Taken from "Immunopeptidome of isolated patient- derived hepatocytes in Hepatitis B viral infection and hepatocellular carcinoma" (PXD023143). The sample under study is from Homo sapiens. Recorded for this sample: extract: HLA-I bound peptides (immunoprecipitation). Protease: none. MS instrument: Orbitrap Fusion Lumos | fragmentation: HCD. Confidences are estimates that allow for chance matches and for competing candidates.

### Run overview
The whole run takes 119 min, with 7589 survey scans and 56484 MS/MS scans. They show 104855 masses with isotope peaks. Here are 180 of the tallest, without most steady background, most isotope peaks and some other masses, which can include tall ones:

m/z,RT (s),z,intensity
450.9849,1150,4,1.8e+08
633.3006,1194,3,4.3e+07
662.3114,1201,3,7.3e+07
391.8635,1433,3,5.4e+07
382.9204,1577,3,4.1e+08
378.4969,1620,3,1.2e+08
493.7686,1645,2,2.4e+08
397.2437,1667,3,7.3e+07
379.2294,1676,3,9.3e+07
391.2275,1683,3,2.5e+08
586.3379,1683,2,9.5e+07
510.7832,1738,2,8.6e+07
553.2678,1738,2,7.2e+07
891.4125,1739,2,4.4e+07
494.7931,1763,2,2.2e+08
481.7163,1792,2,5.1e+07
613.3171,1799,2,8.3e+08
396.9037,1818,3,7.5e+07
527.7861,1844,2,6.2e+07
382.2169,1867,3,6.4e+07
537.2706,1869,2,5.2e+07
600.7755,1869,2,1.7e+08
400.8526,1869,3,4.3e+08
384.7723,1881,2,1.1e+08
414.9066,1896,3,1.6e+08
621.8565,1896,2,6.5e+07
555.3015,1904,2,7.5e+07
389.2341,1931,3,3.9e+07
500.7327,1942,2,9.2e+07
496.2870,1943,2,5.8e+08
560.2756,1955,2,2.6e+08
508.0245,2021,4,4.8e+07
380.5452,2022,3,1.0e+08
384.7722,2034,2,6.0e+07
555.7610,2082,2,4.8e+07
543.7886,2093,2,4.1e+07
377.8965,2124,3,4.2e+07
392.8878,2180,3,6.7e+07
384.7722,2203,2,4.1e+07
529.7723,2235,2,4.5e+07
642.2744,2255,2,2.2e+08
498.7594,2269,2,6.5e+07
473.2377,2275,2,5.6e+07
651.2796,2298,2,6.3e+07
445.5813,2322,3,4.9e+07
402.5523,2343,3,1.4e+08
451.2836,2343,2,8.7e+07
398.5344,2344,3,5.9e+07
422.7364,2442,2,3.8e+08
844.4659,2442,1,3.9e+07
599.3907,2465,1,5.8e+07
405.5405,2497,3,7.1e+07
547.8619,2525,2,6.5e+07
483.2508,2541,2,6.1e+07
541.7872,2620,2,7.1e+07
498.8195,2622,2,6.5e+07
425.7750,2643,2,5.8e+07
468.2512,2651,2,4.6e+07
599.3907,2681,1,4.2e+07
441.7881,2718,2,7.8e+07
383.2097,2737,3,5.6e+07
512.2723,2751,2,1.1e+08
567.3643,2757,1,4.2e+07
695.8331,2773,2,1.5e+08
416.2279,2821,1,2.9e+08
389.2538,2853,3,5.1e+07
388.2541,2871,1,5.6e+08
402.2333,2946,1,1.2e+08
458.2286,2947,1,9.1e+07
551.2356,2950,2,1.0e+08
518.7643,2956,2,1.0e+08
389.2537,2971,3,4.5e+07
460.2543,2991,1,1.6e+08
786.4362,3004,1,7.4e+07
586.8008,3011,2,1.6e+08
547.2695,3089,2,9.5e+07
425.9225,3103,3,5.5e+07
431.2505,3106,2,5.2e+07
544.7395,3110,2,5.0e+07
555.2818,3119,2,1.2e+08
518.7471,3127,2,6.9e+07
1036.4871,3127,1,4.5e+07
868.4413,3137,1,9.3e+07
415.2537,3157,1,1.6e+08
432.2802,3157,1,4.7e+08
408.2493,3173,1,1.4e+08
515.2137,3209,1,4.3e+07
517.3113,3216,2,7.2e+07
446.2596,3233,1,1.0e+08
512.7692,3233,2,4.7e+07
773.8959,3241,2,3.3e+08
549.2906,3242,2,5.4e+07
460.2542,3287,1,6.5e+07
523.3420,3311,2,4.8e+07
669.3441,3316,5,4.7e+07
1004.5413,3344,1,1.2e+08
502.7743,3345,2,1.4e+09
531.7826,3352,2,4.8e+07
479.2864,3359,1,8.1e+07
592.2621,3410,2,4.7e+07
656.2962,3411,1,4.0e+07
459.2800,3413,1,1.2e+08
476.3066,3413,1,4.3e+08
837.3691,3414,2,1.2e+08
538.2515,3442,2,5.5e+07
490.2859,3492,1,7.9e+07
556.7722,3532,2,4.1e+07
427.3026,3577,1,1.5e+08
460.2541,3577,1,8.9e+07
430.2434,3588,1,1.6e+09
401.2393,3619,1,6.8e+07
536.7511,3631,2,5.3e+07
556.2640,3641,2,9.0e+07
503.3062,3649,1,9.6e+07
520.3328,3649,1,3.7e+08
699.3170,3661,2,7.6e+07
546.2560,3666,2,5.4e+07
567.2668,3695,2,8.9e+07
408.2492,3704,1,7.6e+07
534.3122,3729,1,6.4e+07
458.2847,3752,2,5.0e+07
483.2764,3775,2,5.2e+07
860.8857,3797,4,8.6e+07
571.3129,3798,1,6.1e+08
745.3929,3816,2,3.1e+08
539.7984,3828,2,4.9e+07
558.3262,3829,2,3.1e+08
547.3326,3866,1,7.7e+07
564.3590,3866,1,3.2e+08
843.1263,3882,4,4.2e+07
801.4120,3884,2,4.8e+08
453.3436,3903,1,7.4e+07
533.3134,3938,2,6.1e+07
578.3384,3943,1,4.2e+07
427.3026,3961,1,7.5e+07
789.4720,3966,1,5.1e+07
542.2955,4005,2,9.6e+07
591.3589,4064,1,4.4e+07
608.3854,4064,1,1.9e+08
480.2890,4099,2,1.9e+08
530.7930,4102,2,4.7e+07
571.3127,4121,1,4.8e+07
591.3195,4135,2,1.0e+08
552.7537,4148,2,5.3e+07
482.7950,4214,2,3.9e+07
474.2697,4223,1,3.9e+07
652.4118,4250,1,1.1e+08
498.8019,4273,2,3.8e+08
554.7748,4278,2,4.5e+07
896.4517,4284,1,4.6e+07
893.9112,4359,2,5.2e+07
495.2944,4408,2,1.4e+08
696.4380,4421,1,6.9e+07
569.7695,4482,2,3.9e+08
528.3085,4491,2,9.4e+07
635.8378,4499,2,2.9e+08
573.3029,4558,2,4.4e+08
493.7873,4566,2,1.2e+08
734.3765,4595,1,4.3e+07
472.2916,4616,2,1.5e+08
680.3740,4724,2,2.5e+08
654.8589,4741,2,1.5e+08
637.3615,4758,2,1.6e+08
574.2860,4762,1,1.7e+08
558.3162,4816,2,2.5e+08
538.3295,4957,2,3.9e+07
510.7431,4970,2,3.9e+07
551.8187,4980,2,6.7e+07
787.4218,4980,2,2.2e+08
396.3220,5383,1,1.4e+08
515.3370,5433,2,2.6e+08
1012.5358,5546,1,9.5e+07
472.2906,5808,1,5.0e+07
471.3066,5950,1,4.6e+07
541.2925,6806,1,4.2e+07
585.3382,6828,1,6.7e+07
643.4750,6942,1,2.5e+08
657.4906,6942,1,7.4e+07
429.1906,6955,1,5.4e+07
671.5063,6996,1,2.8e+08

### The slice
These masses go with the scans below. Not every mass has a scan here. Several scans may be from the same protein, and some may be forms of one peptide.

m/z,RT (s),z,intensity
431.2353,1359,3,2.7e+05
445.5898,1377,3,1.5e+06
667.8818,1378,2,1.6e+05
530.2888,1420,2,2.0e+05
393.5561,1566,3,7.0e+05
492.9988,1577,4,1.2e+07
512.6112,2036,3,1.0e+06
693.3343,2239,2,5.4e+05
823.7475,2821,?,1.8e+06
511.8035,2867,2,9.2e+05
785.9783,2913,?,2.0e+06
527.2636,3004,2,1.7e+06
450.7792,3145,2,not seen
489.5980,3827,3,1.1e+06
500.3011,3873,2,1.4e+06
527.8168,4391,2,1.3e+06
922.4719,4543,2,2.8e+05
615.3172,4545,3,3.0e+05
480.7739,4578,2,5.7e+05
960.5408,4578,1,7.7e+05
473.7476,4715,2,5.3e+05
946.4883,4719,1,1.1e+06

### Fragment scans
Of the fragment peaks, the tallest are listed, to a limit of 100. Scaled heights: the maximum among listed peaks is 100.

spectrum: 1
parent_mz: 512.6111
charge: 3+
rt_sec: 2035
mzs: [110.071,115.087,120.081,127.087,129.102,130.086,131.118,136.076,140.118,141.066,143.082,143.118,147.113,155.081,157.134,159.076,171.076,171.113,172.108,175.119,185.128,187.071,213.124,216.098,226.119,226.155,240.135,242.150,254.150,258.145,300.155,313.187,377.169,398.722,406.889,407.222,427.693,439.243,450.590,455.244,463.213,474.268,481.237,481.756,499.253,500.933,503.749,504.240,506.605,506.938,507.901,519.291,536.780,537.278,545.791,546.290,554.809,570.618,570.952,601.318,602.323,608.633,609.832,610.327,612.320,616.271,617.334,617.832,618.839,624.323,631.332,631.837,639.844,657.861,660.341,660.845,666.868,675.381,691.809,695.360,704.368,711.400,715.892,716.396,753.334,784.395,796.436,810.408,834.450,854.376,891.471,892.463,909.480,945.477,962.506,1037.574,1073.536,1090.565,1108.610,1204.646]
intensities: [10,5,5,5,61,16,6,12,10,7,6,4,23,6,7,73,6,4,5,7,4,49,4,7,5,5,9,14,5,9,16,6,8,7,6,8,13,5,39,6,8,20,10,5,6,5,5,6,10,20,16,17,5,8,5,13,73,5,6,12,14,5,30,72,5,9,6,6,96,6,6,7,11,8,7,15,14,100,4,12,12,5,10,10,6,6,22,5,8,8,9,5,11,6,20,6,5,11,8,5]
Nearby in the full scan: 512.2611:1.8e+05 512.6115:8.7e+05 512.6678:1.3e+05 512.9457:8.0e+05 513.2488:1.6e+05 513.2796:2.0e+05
Best match: DALQAKVRESYQK (prob. 99%)
Source protein: NAD(P) transhydrogenase, mitochondrial (NNT, Q13423)
Peak labels:
129.10	y1-H2O
130.09	y1-NH3
136.08	Imm-Y
147.11	y1
157.13	internal AL-CO
159.08	a2
185.13	internal AL
187.07	b2
242.15	internal LQ
258.15	y2-NH3
300.16	b3
313.19	internal ALQ
450.59	y11(3+)
455.24	y7(2+)
474.27	y12(3+)
481.24	b5-H2O
499.25	b5
506.61	precursor-H2O(3+)
506.94	precursor-NH3(3+)
519.29	y8(2+)
554.81	y9(2+)
609.83	y10-H2O(2+)
618.84	y10(2+)
631.33	b11(2+)
631.84	b11(2+) isotope
666.87	y11-NH3(2+)
675.38	y11(2+)
695.36	b12(2+)
810.41	y6
891.47	y7-H2O
909.48	y7
1037.57	y8
1108.61	y9

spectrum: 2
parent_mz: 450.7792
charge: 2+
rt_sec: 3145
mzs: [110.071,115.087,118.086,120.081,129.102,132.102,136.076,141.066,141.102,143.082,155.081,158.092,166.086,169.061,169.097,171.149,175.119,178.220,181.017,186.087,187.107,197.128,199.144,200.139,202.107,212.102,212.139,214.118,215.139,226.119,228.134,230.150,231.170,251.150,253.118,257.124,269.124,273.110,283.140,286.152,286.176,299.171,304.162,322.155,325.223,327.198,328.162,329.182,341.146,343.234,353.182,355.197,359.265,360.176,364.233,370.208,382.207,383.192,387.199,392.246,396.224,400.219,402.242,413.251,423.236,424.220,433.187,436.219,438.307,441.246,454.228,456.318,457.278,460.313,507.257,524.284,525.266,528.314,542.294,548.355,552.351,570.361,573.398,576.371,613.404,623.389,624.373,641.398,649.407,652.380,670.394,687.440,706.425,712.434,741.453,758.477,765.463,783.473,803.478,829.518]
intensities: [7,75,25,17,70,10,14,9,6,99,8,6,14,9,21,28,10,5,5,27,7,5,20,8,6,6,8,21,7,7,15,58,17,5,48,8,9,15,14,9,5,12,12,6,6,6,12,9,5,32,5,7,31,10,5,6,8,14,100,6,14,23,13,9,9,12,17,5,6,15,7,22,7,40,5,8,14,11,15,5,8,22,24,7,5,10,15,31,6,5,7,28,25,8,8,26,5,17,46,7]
Best match: AAANLTKIV (prob. 99%)
Source protein: NAD(P) transhydrogenase, mitochondrial (NNT, Q13423)
Peak labels:
115.09	a2
118.09	y1
143.08	b2
214.12	b3
231.17	y2
257.12	internal AAN
299.17	internal ANL
325.22	internal LTK-H2O
328.16	b4
329.18	internal NLT
343.23	internal LTK
359.27	y3
370.21	internal AANL
400.22	internal ANLT
413.25	a5
423.24	b5-H2O
424.22	b5-NH3
441.25	b5
456.32	internal LTKI
457.28	internal NLTK
460.31	y4
524.28	b6-H2O
525.27	b6-NH3
542.29	b6
573.40	y5
652.38	b7-H2O
670.39	b7
687.44	y6
741.45	y7-NH3
758.48	y7
765.46	b8-H2O
783.47	b8
829.52	y8

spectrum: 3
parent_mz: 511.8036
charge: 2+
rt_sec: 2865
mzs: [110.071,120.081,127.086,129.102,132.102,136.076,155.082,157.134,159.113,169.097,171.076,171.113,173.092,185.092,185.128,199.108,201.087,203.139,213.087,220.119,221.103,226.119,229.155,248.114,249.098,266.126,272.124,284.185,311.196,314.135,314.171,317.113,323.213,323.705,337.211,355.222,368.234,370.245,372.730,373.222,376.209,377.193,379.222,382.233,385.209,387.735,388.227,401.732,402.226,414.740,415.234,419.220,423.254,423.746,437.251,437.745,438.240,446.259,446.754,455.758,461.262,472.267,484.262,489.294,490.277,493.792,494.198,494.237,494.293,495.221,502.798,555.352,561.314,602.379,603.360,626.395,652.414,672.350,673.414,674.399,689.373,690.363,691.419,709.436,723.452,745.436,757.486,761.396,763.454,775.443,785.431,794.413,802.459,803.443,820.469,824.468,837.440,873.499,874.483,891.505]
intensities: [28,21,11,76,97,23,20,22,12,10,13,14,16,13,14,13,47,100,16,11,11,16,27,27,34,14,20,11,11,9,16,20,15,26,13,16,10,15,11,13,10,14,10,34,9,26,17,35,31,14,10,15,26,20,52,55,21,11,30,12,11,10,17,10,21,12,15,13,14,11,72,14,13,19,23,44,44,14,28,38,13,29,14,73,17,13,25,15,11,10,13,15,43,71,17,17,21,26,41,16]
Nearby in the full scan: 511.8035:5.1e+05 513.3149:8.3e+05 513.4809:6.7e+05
Best match: QHKLLAEAL (prob. 99%)
Source protein: Gasdermin-D (GSDMD, P57764)
Peak labels:
110.07	Imm-H
132.10	y1
173.09	internal AE-CO
185.13	y2-H2O
201.09	internal AE
203.14	y2
248.11	b2-H2O
249.10	b2-NH3
266.13	b2
272.12	internal AEA
314.17	y3-H2O
337.21	b6-H2O(2+)
376.21	b3-H2O
377.19	b3-NH3
385.21	y4-H2O
401.73	b7-H2O(2+)
402.23	b7-NH3(2+)
437.25	b8-H2O(2+)
437.75	b8-NH3(2+)
446.26	b8(2+)
489.29	b4-H2O
490.28	b4-NH3
502.80	precursor-H2O(2+)
602.38	b5-H2O
603.36	b5-NH3
673.41	b6-H2O
674.40	b6-NH3
691.42	b6
757.49	y7
802.46	b7-H2O
803.44	b7-NH3
820.47	b7
873.50	b8-H2O
874.48	b8-NH3
891.51	b8

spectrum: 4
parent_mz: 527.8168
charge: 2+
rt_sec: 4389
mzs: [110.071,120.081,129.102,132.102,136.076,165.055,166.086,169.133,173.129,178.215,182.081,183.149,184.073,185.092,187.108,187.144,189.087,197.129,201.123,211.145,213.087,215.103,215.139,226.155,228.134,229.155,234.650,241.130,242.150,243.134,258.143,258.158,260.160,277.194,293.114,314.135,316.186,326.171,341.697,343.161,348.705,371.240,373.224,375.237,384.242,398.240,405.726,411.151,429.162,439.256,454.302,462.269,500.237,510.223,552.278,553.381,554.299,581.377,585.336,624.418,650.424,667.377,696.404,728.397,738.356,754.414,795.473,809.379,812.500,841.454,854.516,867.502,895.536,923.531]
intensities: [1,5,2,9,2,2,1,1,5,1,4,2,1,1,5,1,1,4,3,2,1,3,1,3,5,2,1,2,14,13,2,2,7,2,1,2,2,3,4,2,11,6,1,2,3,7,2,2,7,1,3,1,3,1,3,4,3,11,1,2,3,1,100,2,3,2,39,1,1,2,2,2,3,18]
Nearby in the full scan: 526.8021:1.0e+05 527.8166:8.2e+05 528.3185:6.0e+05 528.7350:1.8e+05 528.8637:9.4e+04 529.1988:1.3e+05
Best match: TRLPIDVQL (prob. 99%)
Source protein: F-box only protein 4 (FBXO4, Q9UKT5)
Peak labels:
132.10	y1
183.15	internal LP-CO
187.11	internal DV-CO
211.15	internal LP
215.10	internal DV
228.13	internal VQ
234.65	b4(2+)
241.13	b2-NH3
242.15	y2-H2O
243.13	y2-NH3
258.16	b2
260.16	y2
326.17	internal PID
343.16	internal DVQ
348.71	b6(2+)
371.24	b3
398.24	b7(2+)
439.26	internal LPID
462.27	b8(2+)
553.38	a5
581.38	b5
696.40	b6
795.47	b7
895.54	a8
923.53	b8

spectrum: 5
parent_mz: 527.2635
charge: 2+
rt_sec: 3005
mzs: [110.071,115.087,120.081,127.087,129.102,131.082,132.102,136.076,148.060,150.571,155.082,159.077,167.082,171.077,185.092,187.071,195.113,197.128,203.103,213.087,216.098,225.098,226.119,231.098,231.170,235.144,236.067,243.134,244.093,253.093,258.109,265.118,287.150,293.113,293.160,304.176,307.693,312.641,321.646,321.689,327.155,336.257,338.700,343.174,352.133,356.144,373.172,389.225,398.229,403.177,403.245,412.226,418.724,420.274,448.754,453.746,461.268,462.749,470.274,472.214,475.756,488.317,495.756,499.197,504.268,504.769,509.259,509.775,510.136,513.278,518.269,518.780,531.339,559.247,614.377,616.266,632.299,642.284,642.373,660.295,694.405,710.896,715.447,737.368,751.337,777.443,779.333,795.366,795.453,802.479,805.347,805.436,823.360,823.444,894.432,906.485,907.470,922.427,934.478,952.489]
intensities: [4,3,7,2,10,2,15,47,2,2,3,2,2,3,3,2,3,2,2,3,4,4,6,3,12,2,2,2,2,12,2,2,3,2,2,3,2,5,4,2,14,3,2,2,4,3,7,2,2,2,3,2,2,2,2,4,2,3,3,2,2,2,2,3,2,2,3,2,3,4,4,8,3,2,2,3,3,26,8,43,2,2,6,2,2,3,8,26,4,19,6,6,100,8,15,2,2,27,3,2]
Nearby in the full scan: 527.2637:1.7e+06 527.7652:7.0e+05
Best match: RADESTYVL (prob. 99%)
Source protein: Interferon-induced helicase C domain-containing protein 1 (IFIH1, Q9BYX4)
Peak labels:
132.10	y1
136.08	Imm-Y
159.08	internal AD-CO
187.07	internal AD
231.17	y2
265.12	internal TY
321.65	b6-H2O(2+)
343.17	b3
403.18	b7-H2O(2+)
472.21	b4
559.25	b5
632.30	a6
642.28	b6-H2O
660.30	b6
795.37	a7
805.35	b7-H2O
823.36	b7
894.43	a8
922.43	b8

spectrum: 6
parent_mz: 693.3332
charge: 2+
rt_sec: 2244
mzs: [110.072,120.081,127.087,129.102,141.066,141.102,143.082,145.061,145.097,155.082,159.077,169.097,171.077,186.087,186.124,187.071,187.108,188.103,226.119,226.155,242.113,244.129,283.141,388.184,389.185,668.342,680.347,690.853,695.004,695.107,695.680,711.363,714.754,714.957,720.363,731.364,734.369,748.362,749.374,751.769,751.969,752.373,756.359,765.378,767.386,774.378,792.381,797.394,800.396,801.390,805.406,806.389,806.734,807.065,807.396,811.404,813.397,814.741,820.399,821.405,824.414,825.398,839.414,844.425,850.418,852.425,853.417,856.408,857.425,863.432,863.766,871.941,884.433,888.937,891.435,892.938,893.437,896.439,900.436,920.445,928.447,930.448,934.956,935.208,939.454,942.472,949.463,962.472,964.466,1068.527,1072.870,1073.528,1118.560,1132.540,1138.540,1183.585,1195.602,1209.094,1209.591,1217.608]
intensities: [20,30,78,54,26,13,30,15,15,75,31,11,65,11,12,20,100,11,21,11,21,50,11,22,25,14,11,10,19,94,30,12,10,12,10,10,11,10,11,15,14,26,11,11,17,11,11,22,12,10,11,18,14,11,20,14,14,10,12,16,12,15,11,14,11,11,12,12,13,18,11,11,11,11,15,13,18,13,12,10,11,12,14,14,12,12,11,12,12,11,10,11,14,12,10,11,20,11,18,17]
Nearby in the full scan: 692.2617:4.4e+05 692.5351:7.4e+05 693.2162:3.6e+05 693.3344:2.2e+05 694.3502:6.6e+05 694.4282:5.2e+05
Best match: not identified

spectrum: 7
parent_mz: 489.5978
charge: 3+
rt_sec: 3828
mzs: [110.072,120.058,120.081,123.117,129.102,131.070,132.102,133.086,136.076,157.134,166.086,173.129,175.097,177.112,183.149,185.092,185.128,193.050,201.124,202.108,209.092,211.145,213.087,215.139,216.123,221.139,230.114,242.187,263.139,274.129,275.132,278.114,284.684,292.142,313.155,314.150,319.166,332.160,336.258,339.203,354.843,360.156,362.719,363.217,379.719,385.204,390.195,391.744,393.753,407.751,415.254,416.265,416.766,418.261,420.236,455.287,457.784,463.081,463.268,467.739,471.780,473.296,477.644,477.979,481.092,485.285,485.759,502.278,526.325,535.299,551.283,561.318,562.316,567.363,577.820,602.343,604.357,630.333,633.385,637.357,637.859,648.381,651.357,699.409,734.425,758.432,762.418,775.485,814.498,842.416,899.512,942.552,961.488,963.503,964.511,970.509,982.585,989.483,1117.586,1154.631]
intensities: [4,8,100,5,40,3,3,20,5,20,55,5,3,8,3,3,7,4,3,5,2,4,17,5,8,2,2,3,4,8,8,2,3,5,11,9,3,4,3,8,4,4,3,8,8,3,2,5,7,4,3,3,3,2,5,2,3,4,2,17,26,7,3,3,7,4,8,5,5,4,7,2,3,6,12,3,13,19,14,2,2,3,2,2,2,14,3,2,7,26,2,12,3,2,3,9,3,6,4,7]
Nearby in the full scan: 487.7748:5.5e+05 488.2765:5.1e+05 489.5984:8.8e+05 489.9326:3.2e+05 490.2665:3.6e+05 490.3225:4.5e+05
Best match: AIKPGHPLQPDFF (prob. 99%)
Source protein: Hydroxysteroid dehydrogenase-like protein 2 (HSDL2, Q6YN16)
Peak labels:
110.07	Imm-H
120.08	Imm-F
157.13	a2
166.09	y1
185.13	b2
292.14	internal PGH
313.16	y2
339.20	internal PLQ
360.16	internal PDF
407.75	b8(2+)
420.24	internal KPGH
463.27	b9-NH3(2+)
471.78	b9(2+)
502.28	internal PGHPL
551.28	internal PLQPD
577.82	b11(2+)
604.36	b6
630.33	internal PGHPLQ
651.36	b12(2+)
814.50	b8
942.55	b9
1154.63	b11

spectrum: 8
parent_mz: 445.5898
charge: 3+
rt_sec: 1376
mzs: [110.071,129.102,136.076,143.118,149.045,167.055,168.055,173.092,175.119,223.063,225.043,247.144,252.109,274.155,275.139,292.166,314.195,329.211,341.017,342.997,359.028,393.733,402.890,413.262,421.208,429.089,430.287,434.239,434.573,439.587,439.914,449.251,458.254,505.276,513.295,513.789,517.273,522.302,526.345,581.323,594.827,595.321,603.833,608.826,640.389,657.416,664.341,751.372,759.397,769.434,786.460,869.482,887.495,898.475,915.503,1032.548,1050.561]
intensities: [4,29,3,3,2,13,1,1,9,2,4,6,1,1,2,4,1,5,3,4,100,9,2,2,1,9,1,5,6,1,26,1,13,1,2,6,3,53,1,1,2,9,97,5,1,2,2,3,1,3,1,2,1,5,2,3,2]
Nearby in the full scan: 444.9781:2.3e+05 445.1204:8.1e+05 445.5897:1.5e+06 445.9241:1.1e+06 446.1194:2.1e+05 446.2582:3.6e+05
Best match: KYKEENLVRR (prob. 99%)
Source protein: Mechanosensitive cation channel TMEM63A (TMEM63A, O94886)
Peak labels:
136.08	Imm-Y
175.12	y1
274.16	b2-H2O
275.14	b2-NH3
292.17	b2
314.20	y2-NH3
329.21	y5(2+)
393.73	y6(2+)
402.89	y9(3+)
413.26	y3-NH3
421.21	internal YKE
430.29	y3
439.59	precursor-H2O(3+)
439.91	precursor-NH3(3+)
449.25	y7-H2O(2+)
458.25	y7(2+)
513.30	y8-H2O(2+)
513.79	y8-NH3(2+)
522.30	y8(2+)
526.35	y4-NH3
594.83	y9-H2O(2+)
595.32	y9-NH3(2+)
603.83	y9(2+)
640.39	y5-NH3
657.42	y5
769.43	y6-NH3
786.46	y6
898.48	y7-NH3
915.50	y7

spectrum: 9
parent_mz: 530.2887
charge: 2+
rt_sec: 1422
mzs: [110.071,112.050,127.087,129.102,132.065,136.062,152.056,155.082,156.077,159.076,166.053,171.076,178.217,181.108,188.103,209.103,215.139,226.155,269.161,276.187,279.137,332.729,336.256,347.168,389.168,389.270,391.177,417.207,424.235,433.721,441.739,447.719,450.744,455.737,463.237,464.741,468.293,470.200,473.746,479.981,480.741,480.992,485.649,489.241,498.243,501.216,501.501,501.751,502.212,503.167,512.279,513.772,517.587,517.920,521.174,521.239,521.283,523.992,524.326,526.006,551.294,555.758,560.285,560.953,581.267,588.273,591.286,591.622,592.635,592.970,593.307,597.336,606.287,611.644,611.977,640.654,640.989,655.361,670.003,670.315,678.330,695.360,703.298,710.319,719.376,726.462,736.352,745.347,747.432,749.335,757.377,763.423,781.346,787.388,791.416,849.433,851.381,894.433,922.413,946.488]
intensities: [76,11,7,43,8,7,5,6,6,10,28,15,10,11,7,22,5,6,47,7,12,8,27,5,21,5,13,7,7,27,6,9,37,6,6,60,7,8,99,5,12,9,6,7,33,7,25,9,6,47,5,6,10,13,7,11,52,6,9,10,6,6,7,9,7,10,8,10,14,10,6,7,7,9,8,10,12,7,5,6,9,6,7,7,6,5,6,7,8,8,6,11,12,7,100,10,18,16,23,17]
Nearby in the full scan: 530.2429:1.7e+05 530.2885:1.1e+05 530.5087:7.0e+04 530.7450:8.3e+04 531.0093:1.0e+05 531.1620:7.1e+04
Best match: LPTREGHHL (prob. 99%)
Source protein: tRNA (34-2'-O)-methyltransferase regulator WDR6 (WDR6, Q9NNW5)
Peak labels:
110.07	Imm-H
269.16	y2
455.74	b8-H2O(2+)
463.24	y4
464.74	b8(2+)
468.29	b4
473.75	y8(2+)
521.28	precursor-H2O(2+)
597.34	b5
678.33	internal PTREGH
763.42	a7
791.42	b7
849.43	y7
946.49	y8
Probably mixed in: HADEKEALM(ox)/2 at m/z 530.24, with y1 166.05, b2 209.10, y2 279.14, b5 581.27, y6 736.35, b7 781.35, y7 851.38, b8 894.43, y8 922.41

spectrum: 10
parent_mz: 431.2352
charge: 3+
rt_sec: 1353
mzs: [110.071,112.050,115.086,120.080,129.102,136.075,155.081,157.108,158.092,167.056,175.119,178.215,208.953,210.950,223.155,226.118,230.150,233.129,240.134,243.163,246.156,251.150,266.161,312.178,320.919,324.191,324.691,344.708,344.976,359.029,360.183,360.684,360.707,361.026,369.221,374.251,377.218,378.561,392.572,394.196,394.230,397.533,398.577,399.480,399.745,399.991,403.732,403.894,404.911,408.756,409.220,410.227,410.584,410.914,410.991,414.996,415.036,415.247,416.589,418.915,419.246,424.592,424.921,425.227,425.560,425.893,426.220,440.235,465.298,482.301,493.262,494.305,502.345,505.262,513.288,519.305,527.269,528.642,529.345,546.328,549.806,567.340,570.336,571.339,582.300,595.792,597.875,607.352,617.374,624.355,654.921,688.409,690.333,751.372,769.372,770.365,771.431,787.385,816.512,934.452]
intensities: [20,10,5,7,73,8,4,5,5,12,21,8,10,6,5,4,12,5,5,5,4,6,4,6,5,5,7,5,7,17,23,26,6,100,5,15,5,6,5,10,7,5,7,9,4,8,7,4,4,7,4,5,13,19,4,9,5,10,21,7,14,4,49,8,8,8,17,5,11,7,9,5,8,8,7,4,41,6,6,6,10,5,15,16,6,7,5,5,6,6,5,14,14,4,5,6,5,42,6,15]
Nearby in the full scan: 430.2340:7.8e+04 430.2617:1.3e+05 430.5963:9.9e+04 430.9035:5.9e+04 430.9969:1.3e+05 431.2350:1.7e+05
Best match: KTKFPYTNHR (prob. 99%)
Source protein: Phosphatidylinositol 4-phosphate 3-kinase C2 domain-containing subunit alpha (PIK3C2A, O00443)
Peak labels:
110.07	Imm-H
120.08	Imm-F
136.08	Imm-Y
157.11	y1-H2O
158.09	y1-NH3
175.12	y1
230.15	b2
312.18	y2
377.22	internal TKF
394.20	y6(2+)
425.23	precursor-H2O(3+)
425.56	precursor-NH3(3+)
425.89	precursor-NH3(3+) isotope
426.22	y3
527.27	y4
582.30	y9(2+)
690.33	y5
769.37	y6-H2O
770.37	y6-NH3
787.39	y6
934.45	y7

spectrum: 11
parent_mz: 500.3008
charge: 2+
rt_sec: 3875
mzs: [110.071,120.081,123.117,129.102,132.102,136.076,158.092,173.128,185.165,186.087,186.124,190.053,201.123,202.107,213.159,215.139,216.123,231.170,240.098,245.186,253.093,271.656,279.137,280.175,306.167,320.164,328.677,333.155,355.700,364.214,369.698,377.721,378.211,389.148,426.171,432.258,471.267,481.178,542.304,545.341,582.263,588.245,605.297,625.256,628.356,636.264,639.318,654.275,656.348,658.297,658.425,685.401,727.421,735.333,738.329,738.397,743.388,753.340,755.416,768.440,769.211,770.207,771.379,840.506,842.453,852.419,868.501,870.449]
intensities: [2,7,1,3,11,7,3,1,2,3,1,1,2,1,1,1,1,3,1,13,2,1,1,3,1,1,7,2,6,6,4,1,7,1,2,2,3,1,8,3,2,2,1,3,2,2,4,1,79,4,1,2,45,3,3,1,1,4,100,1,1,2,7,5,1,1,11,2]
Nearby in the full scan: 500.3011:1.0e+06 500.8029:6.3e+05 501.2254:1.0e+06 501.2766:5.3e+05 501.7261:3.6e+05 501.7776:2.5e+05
Best match: NRSLANVIL (prob. 99%)
Source protein: NAD(P) transhydrogenase, mitochondrial (NNT, Q13423)
Peak labels:
132.10	y1
158.09	internal AN-CO
173.13	internal SL-CO
185.17	internal VI-CO
186.09	internal AN
201.12	internal SL
213.16	internal VI
245.19	y2
271.66	b5(2+)
320.16	b6-NH3(2+)
328.68	b6(2+)
369.70	b7-NH3(2+)
378.21	b7(2+)
471.27	b4
542.30	b5
628.36	a6
639.32	b6-NH3
656.35	b6
727.42	a7
755.42	b7
840.51	a8
868.50	b8

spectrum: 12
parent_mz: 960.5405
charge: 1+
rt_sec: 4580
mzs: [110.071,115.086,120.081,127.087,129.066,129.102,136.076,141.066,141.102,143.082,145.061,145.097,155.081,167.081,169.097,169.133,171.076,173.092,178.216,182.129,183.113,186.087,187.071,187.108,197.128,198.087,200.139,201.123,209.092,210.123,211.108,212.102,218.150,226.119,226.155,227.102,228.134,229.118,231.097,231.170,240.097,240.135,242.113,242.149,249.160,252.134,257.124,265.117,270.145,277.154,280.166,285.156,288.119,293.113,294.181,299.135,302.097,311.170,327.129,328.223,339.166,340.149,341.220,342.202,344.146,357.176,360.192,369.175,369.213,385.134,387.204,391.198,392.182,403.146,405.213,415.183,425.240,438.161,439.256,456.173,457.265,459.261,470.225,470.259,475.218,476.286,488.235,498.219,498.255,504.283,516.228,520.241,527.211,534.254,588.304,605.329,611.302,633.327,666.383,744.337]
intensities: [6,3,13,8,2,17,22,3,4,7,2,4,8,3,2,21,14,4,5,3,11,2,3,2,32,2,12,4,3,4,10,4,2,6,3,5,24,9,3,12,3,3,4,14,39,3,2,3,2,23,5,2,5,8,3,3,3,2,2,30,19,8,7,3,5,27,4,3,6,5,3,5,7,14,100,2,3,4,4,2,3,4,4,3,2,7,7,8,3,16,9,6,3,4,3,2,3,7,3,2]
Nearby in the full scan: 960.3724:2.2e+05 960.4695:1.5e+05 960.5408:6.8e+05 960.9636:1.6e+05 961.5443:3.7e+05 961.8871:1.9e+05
Best match: YIQVEPVL (prob. 85%)
Source protein: Interferon-induced helicase C domain-containing protein 1 (IFIH1, Q9BYX4)
Peak labels:
136.08	Imm-Y
231.17	y2
249.16	a2
277.15	b2
328.22	y3
339.17	internal QVE-H2O
341.22	internal IQV
357.18	internal QVE
405.21	b3
425.24	internal VEPV
439.26	y4-H2O
457.27	y4
470.26	internal IQVE
476.29	a4
504.28	b4
605.33	a5
633.33	b5
666.38	y6-H2O

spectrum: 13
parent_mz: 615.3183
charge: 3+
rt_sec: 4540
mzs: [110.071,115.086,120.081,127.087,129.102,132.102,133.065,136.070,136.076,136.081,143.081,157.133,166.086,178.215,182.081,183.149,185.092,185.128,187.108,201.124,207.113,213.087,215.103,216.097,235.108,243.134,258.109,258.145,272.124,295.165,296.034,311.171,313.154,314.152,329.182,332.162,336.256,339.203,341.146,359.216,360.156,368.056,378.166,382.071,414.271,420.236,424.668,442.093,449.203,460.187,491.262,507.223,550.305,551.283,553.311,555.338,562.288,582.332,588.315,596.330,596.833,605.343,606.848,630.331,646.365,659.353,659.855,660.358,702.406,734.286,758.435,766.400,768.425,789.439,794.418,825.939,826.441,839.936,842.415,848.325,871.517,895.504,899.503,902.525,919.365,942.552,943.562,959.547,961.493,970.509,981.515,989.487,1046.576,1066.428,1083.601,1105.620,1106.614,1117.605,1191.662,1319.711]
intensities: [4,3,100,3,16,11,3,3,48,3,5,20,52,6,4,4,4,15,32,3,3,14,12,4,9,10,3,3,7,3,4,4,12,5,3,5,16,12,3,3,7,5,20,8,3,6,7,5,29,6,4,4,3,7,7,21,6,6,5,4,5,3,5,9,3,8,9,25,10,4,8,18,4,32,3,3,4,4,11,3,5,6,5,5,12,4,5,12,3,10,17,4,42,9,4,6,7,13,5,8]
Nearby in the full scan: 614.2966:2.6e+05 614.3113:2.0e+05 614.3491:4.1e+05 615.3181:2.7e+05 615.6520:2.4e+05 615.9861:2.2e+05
Compared with scan 7, the neutral mass is about 377.16 Da heavier. The peaks in common include that scan's y1 and y2. Shifted by that mass, divided by the ion's charge: that scan's b2 to 562.29 (b5 here), b6 to 981.52 (b9 here), b8 to 1191.66 (b11 here), b8(2+) to 596.33 (b11(2+) here), b9 to 1319.71 (b12 here).
Best match: DVYAIKPGHPLQPDFF (prob. 99%)
Source protein: Hydroxysteroid dehydrogenase-like protein 2 (HSDL2, Q6YN16)
Peak labels:
110.07	Imm-H
120.08	Imm-F
136.08	Imm-Y
157.13	internal AI-CO
166.09	y1
185.09	internal PD-CO
185.13	internal AI
187.11	a2
207.11	internal YA-CO
213.09	internal PD
215.10	b2
235.11	internal YA
313.15	y2
339.20	internal PLQ
341.15	internal QPD
360.16	b3-H2O
378.17	b3
420.24	internal KPGH
449.20	b4
491.26	b9(2+)
507.22	y4-H2O
551.28	internal PLQPD
562.29	b5
596.33	b11(2+)
596.83	b11(2+) isotope
660.36	b12(2+)
766.40	b14(2+)
826.44	b8-H2O
839.94	b15(2+)
981.52	b9
1191.66	b11
1319.71	b12

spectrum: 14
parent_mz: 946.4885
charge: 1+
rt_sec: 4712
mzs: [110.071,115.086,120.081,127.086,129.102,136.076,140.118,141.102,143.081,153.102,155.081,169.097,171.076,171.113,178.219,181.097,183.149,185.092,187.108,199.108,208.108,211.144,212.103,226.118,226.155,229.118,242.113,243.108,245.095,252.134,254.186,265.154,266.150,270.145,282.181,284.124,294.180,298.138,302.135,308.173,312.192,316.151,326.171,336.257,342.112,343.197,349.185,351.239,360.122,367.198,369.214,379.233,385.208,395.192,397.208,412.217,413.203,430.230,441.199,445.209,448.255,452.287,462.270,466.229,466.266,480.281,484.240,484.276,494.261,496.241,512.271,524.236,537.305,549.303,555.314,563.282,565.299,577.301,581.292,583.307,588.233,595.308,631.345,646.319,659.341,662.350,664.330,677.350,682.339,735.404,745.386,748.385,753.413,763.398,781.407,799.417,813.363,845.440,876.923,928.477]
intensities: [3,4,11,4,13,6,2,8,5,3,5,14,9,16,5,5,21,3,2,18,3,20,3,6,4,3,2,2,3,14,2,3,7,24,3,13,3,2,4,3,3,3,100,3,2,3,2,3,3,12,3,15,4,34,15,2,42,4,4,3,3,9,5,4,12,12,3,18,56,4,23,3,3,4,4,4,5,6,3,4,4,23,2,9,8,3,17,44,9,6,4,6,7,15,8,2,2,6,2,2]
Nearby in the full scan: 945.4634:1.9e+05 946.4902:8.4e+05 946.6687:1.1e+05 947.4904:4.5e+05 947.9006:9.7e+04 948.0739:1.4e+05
Best match: TPAPLDSVF (prob. 99%)
Source protein: Vitamin K-dependent protein C (PROC, P04070)
Peak labels:
120.08	Imm-F
171.11	a2
199.11	b2
265.15	y2
266.15	internal PAP
270.15	b3
282.18	internal APL
284.12	internal DSV-H2O
298.14	internal LDS-H2O
302.14	internal DSV
316.15	internal LDS
326.17	internal PLD
349.19	b4-H2O
367.20	b4
379.23	internal PAPL
397.21	internal APLD
413.20	internal PLDS
452.29	a5
462.27	b5-H2O
480.28	b5
494.26	internal PAPLD
512.27	internal PLDSV
577.30	b6-H2O
581.29	internal PAPLDS
595.31	b6
659.34	y6-H2O
664.33	b7-H2O
677.35	y6
682.34	b7
748.39	y7
753.41	a8
763.40	b8-H2O
781.41	b8
845.44	y8
928.48	precursor-H2O

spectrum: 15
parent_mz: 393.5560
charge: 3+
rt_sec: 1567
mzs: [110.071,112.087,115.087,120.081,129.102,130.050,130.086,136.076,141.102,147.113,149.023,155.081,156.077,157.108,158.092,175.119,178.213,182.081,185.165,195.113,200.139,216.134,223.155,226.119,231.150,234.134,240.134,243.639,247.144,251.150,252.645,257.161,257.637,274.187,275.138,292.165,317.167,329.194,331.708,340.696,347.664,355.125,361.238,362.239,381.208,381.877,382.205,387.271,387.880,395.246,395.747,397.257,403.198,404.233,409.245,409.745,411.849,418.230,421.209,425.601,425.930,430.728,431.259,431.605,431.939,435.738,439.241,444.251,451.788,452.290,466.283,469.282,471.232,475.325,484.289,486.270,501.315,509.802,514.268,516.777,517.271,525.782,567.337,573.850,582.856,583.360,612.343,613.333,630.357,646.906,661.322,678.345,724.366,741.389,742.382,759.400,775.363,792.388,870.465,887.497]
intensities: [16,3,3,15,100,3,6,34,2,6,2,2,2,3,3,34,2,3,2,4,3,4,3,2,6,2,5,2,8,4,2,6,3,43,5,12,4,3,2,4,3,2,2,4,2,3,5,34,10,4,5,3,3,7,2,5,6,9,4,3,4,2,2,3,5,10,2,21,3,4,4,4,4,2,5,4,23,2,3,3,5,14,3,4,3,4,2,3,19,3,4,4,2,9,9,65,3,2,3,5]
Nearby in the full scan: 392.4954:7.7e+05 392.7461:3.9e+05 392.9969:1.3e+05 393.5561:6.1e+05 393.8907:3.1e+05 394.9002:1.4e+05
Compared with scan 8, the neutral mass is about 156.10 Da lighter. The peaks in common include that scan's b2 and y1. Moved by the same mass, divided by the ion's charge: that scan's y3 to 274.19 (y2 here), y5 to 501.32 (y4 here), y6 to 630.36 (y5 here), y7 to 759.40 (y6 here), y8(2+) to 444.25 (y7(2+) here).
Best match: KYKEENLVR (prob. 99%)
Source protein: Mechanosensitive cation channel TMEM63A (TMEM63A, O94886)
Peak labels:
112.09	Imm-R-NH3
136.08	Imm-Y
157.11	y1-H2O
158.09	y1-NH3
175.12	y1
257.16	y2-NH3
274.19	y2
275.14	b2-NH3
292.17	b2
387.27	y3
387.88	precursor-NH3(3+)
403.20	internal YKE-H2O
421.21	internal YKE
435.74	y7-NH3(2+)
444.25	y7(2+)
484.29	y4-NH3
501.32	y4
516.78	y8-H2O(2+)
517.27	y8-NH3(2+)
525.78	y8(2+)
612.34	y5-H2O
613.33	y5-NH3
630.36	y5
661.32	b5-NH3
678.35	b5
741.39	y6-H2O
759.40	y6
775.36	b6-NH3
792.39	b6
870.47	y7-NH3
887.50	y7

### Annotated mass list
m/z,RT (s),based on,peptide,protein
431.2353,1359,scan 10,KTKFPYTNHR,PIK3C2A
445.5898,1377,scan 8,KYKEENLVRR,TMEM63A
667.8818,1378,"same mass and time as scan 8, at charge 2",KYKEENLVRR,TMEM63A
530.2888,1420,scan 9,LPTREGHHL,WDR6
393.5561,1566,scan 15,KYKEENLVR,TMEM63A
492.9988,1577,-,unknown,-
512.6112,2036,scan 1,DALQAKVRESYQK,NNT
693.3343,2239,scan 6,unknown,-
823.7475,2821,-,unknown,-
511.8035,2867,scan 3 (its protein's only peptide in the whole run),QHKLLAEAL,GSDMD (rests on one peptide)
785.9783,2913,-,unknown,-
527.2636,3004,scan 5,RADESTYVL,IFIH1
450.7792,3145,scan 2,AAANLTKIV,NNT
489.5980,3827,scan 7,AIKPGHPLQPDFF,HSDL2
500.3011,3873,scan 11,NRSLANVIL,NNT
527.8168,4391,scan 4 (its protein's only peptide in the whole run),TRLPIDVQL,FBXO4 (rests on one peptide)
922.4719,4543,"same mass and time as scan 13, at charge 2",DVYAIKPGHPLQPDFF,HSDL2
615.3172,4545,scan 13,DVYAIKPGHPLQPDFF,HSDL2
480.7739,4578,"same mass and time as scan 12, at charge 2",YIQVEPVL,IFIH1
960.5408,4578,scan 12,YIQVEPVL,IFIH1
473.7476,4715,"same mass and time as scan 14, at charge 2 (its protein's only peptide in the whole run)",TPAPLDSVF,PROC (rests on one peptide)
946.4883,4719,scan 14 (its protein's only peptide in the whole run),TPAPLDSVF,PROC (rests on one peptide)

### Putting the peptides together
- Scans 1, 2 and 11: 3 peptides of NAD(P) transhydrogenase, mitochondrial (NNT, Q13423). These scans cover residues 733-741, 881-889 and 1074-1086 of its 1086 residues.
- Scans 5 and 12: 2 peptides of Interferon-induced helicase C domain-containing protein 1 (IFIH1, Q9BYX4). These scans cover residues 25-32 and 824-832 of its 1025 residues.
- Scans 7 and 13: 2 peptides of Hydroxysteroid dehydrogenase-like protein 2 (HSDL2, Q6YN16). These scans cover residues 258-273 of its 418 residues.
- Scans 8 and 15: 2 peptides of Mechanosensitive cation channel TMEM63A (TMEM63A, O94886). These scans cover residues 219-228 of its 807 residues.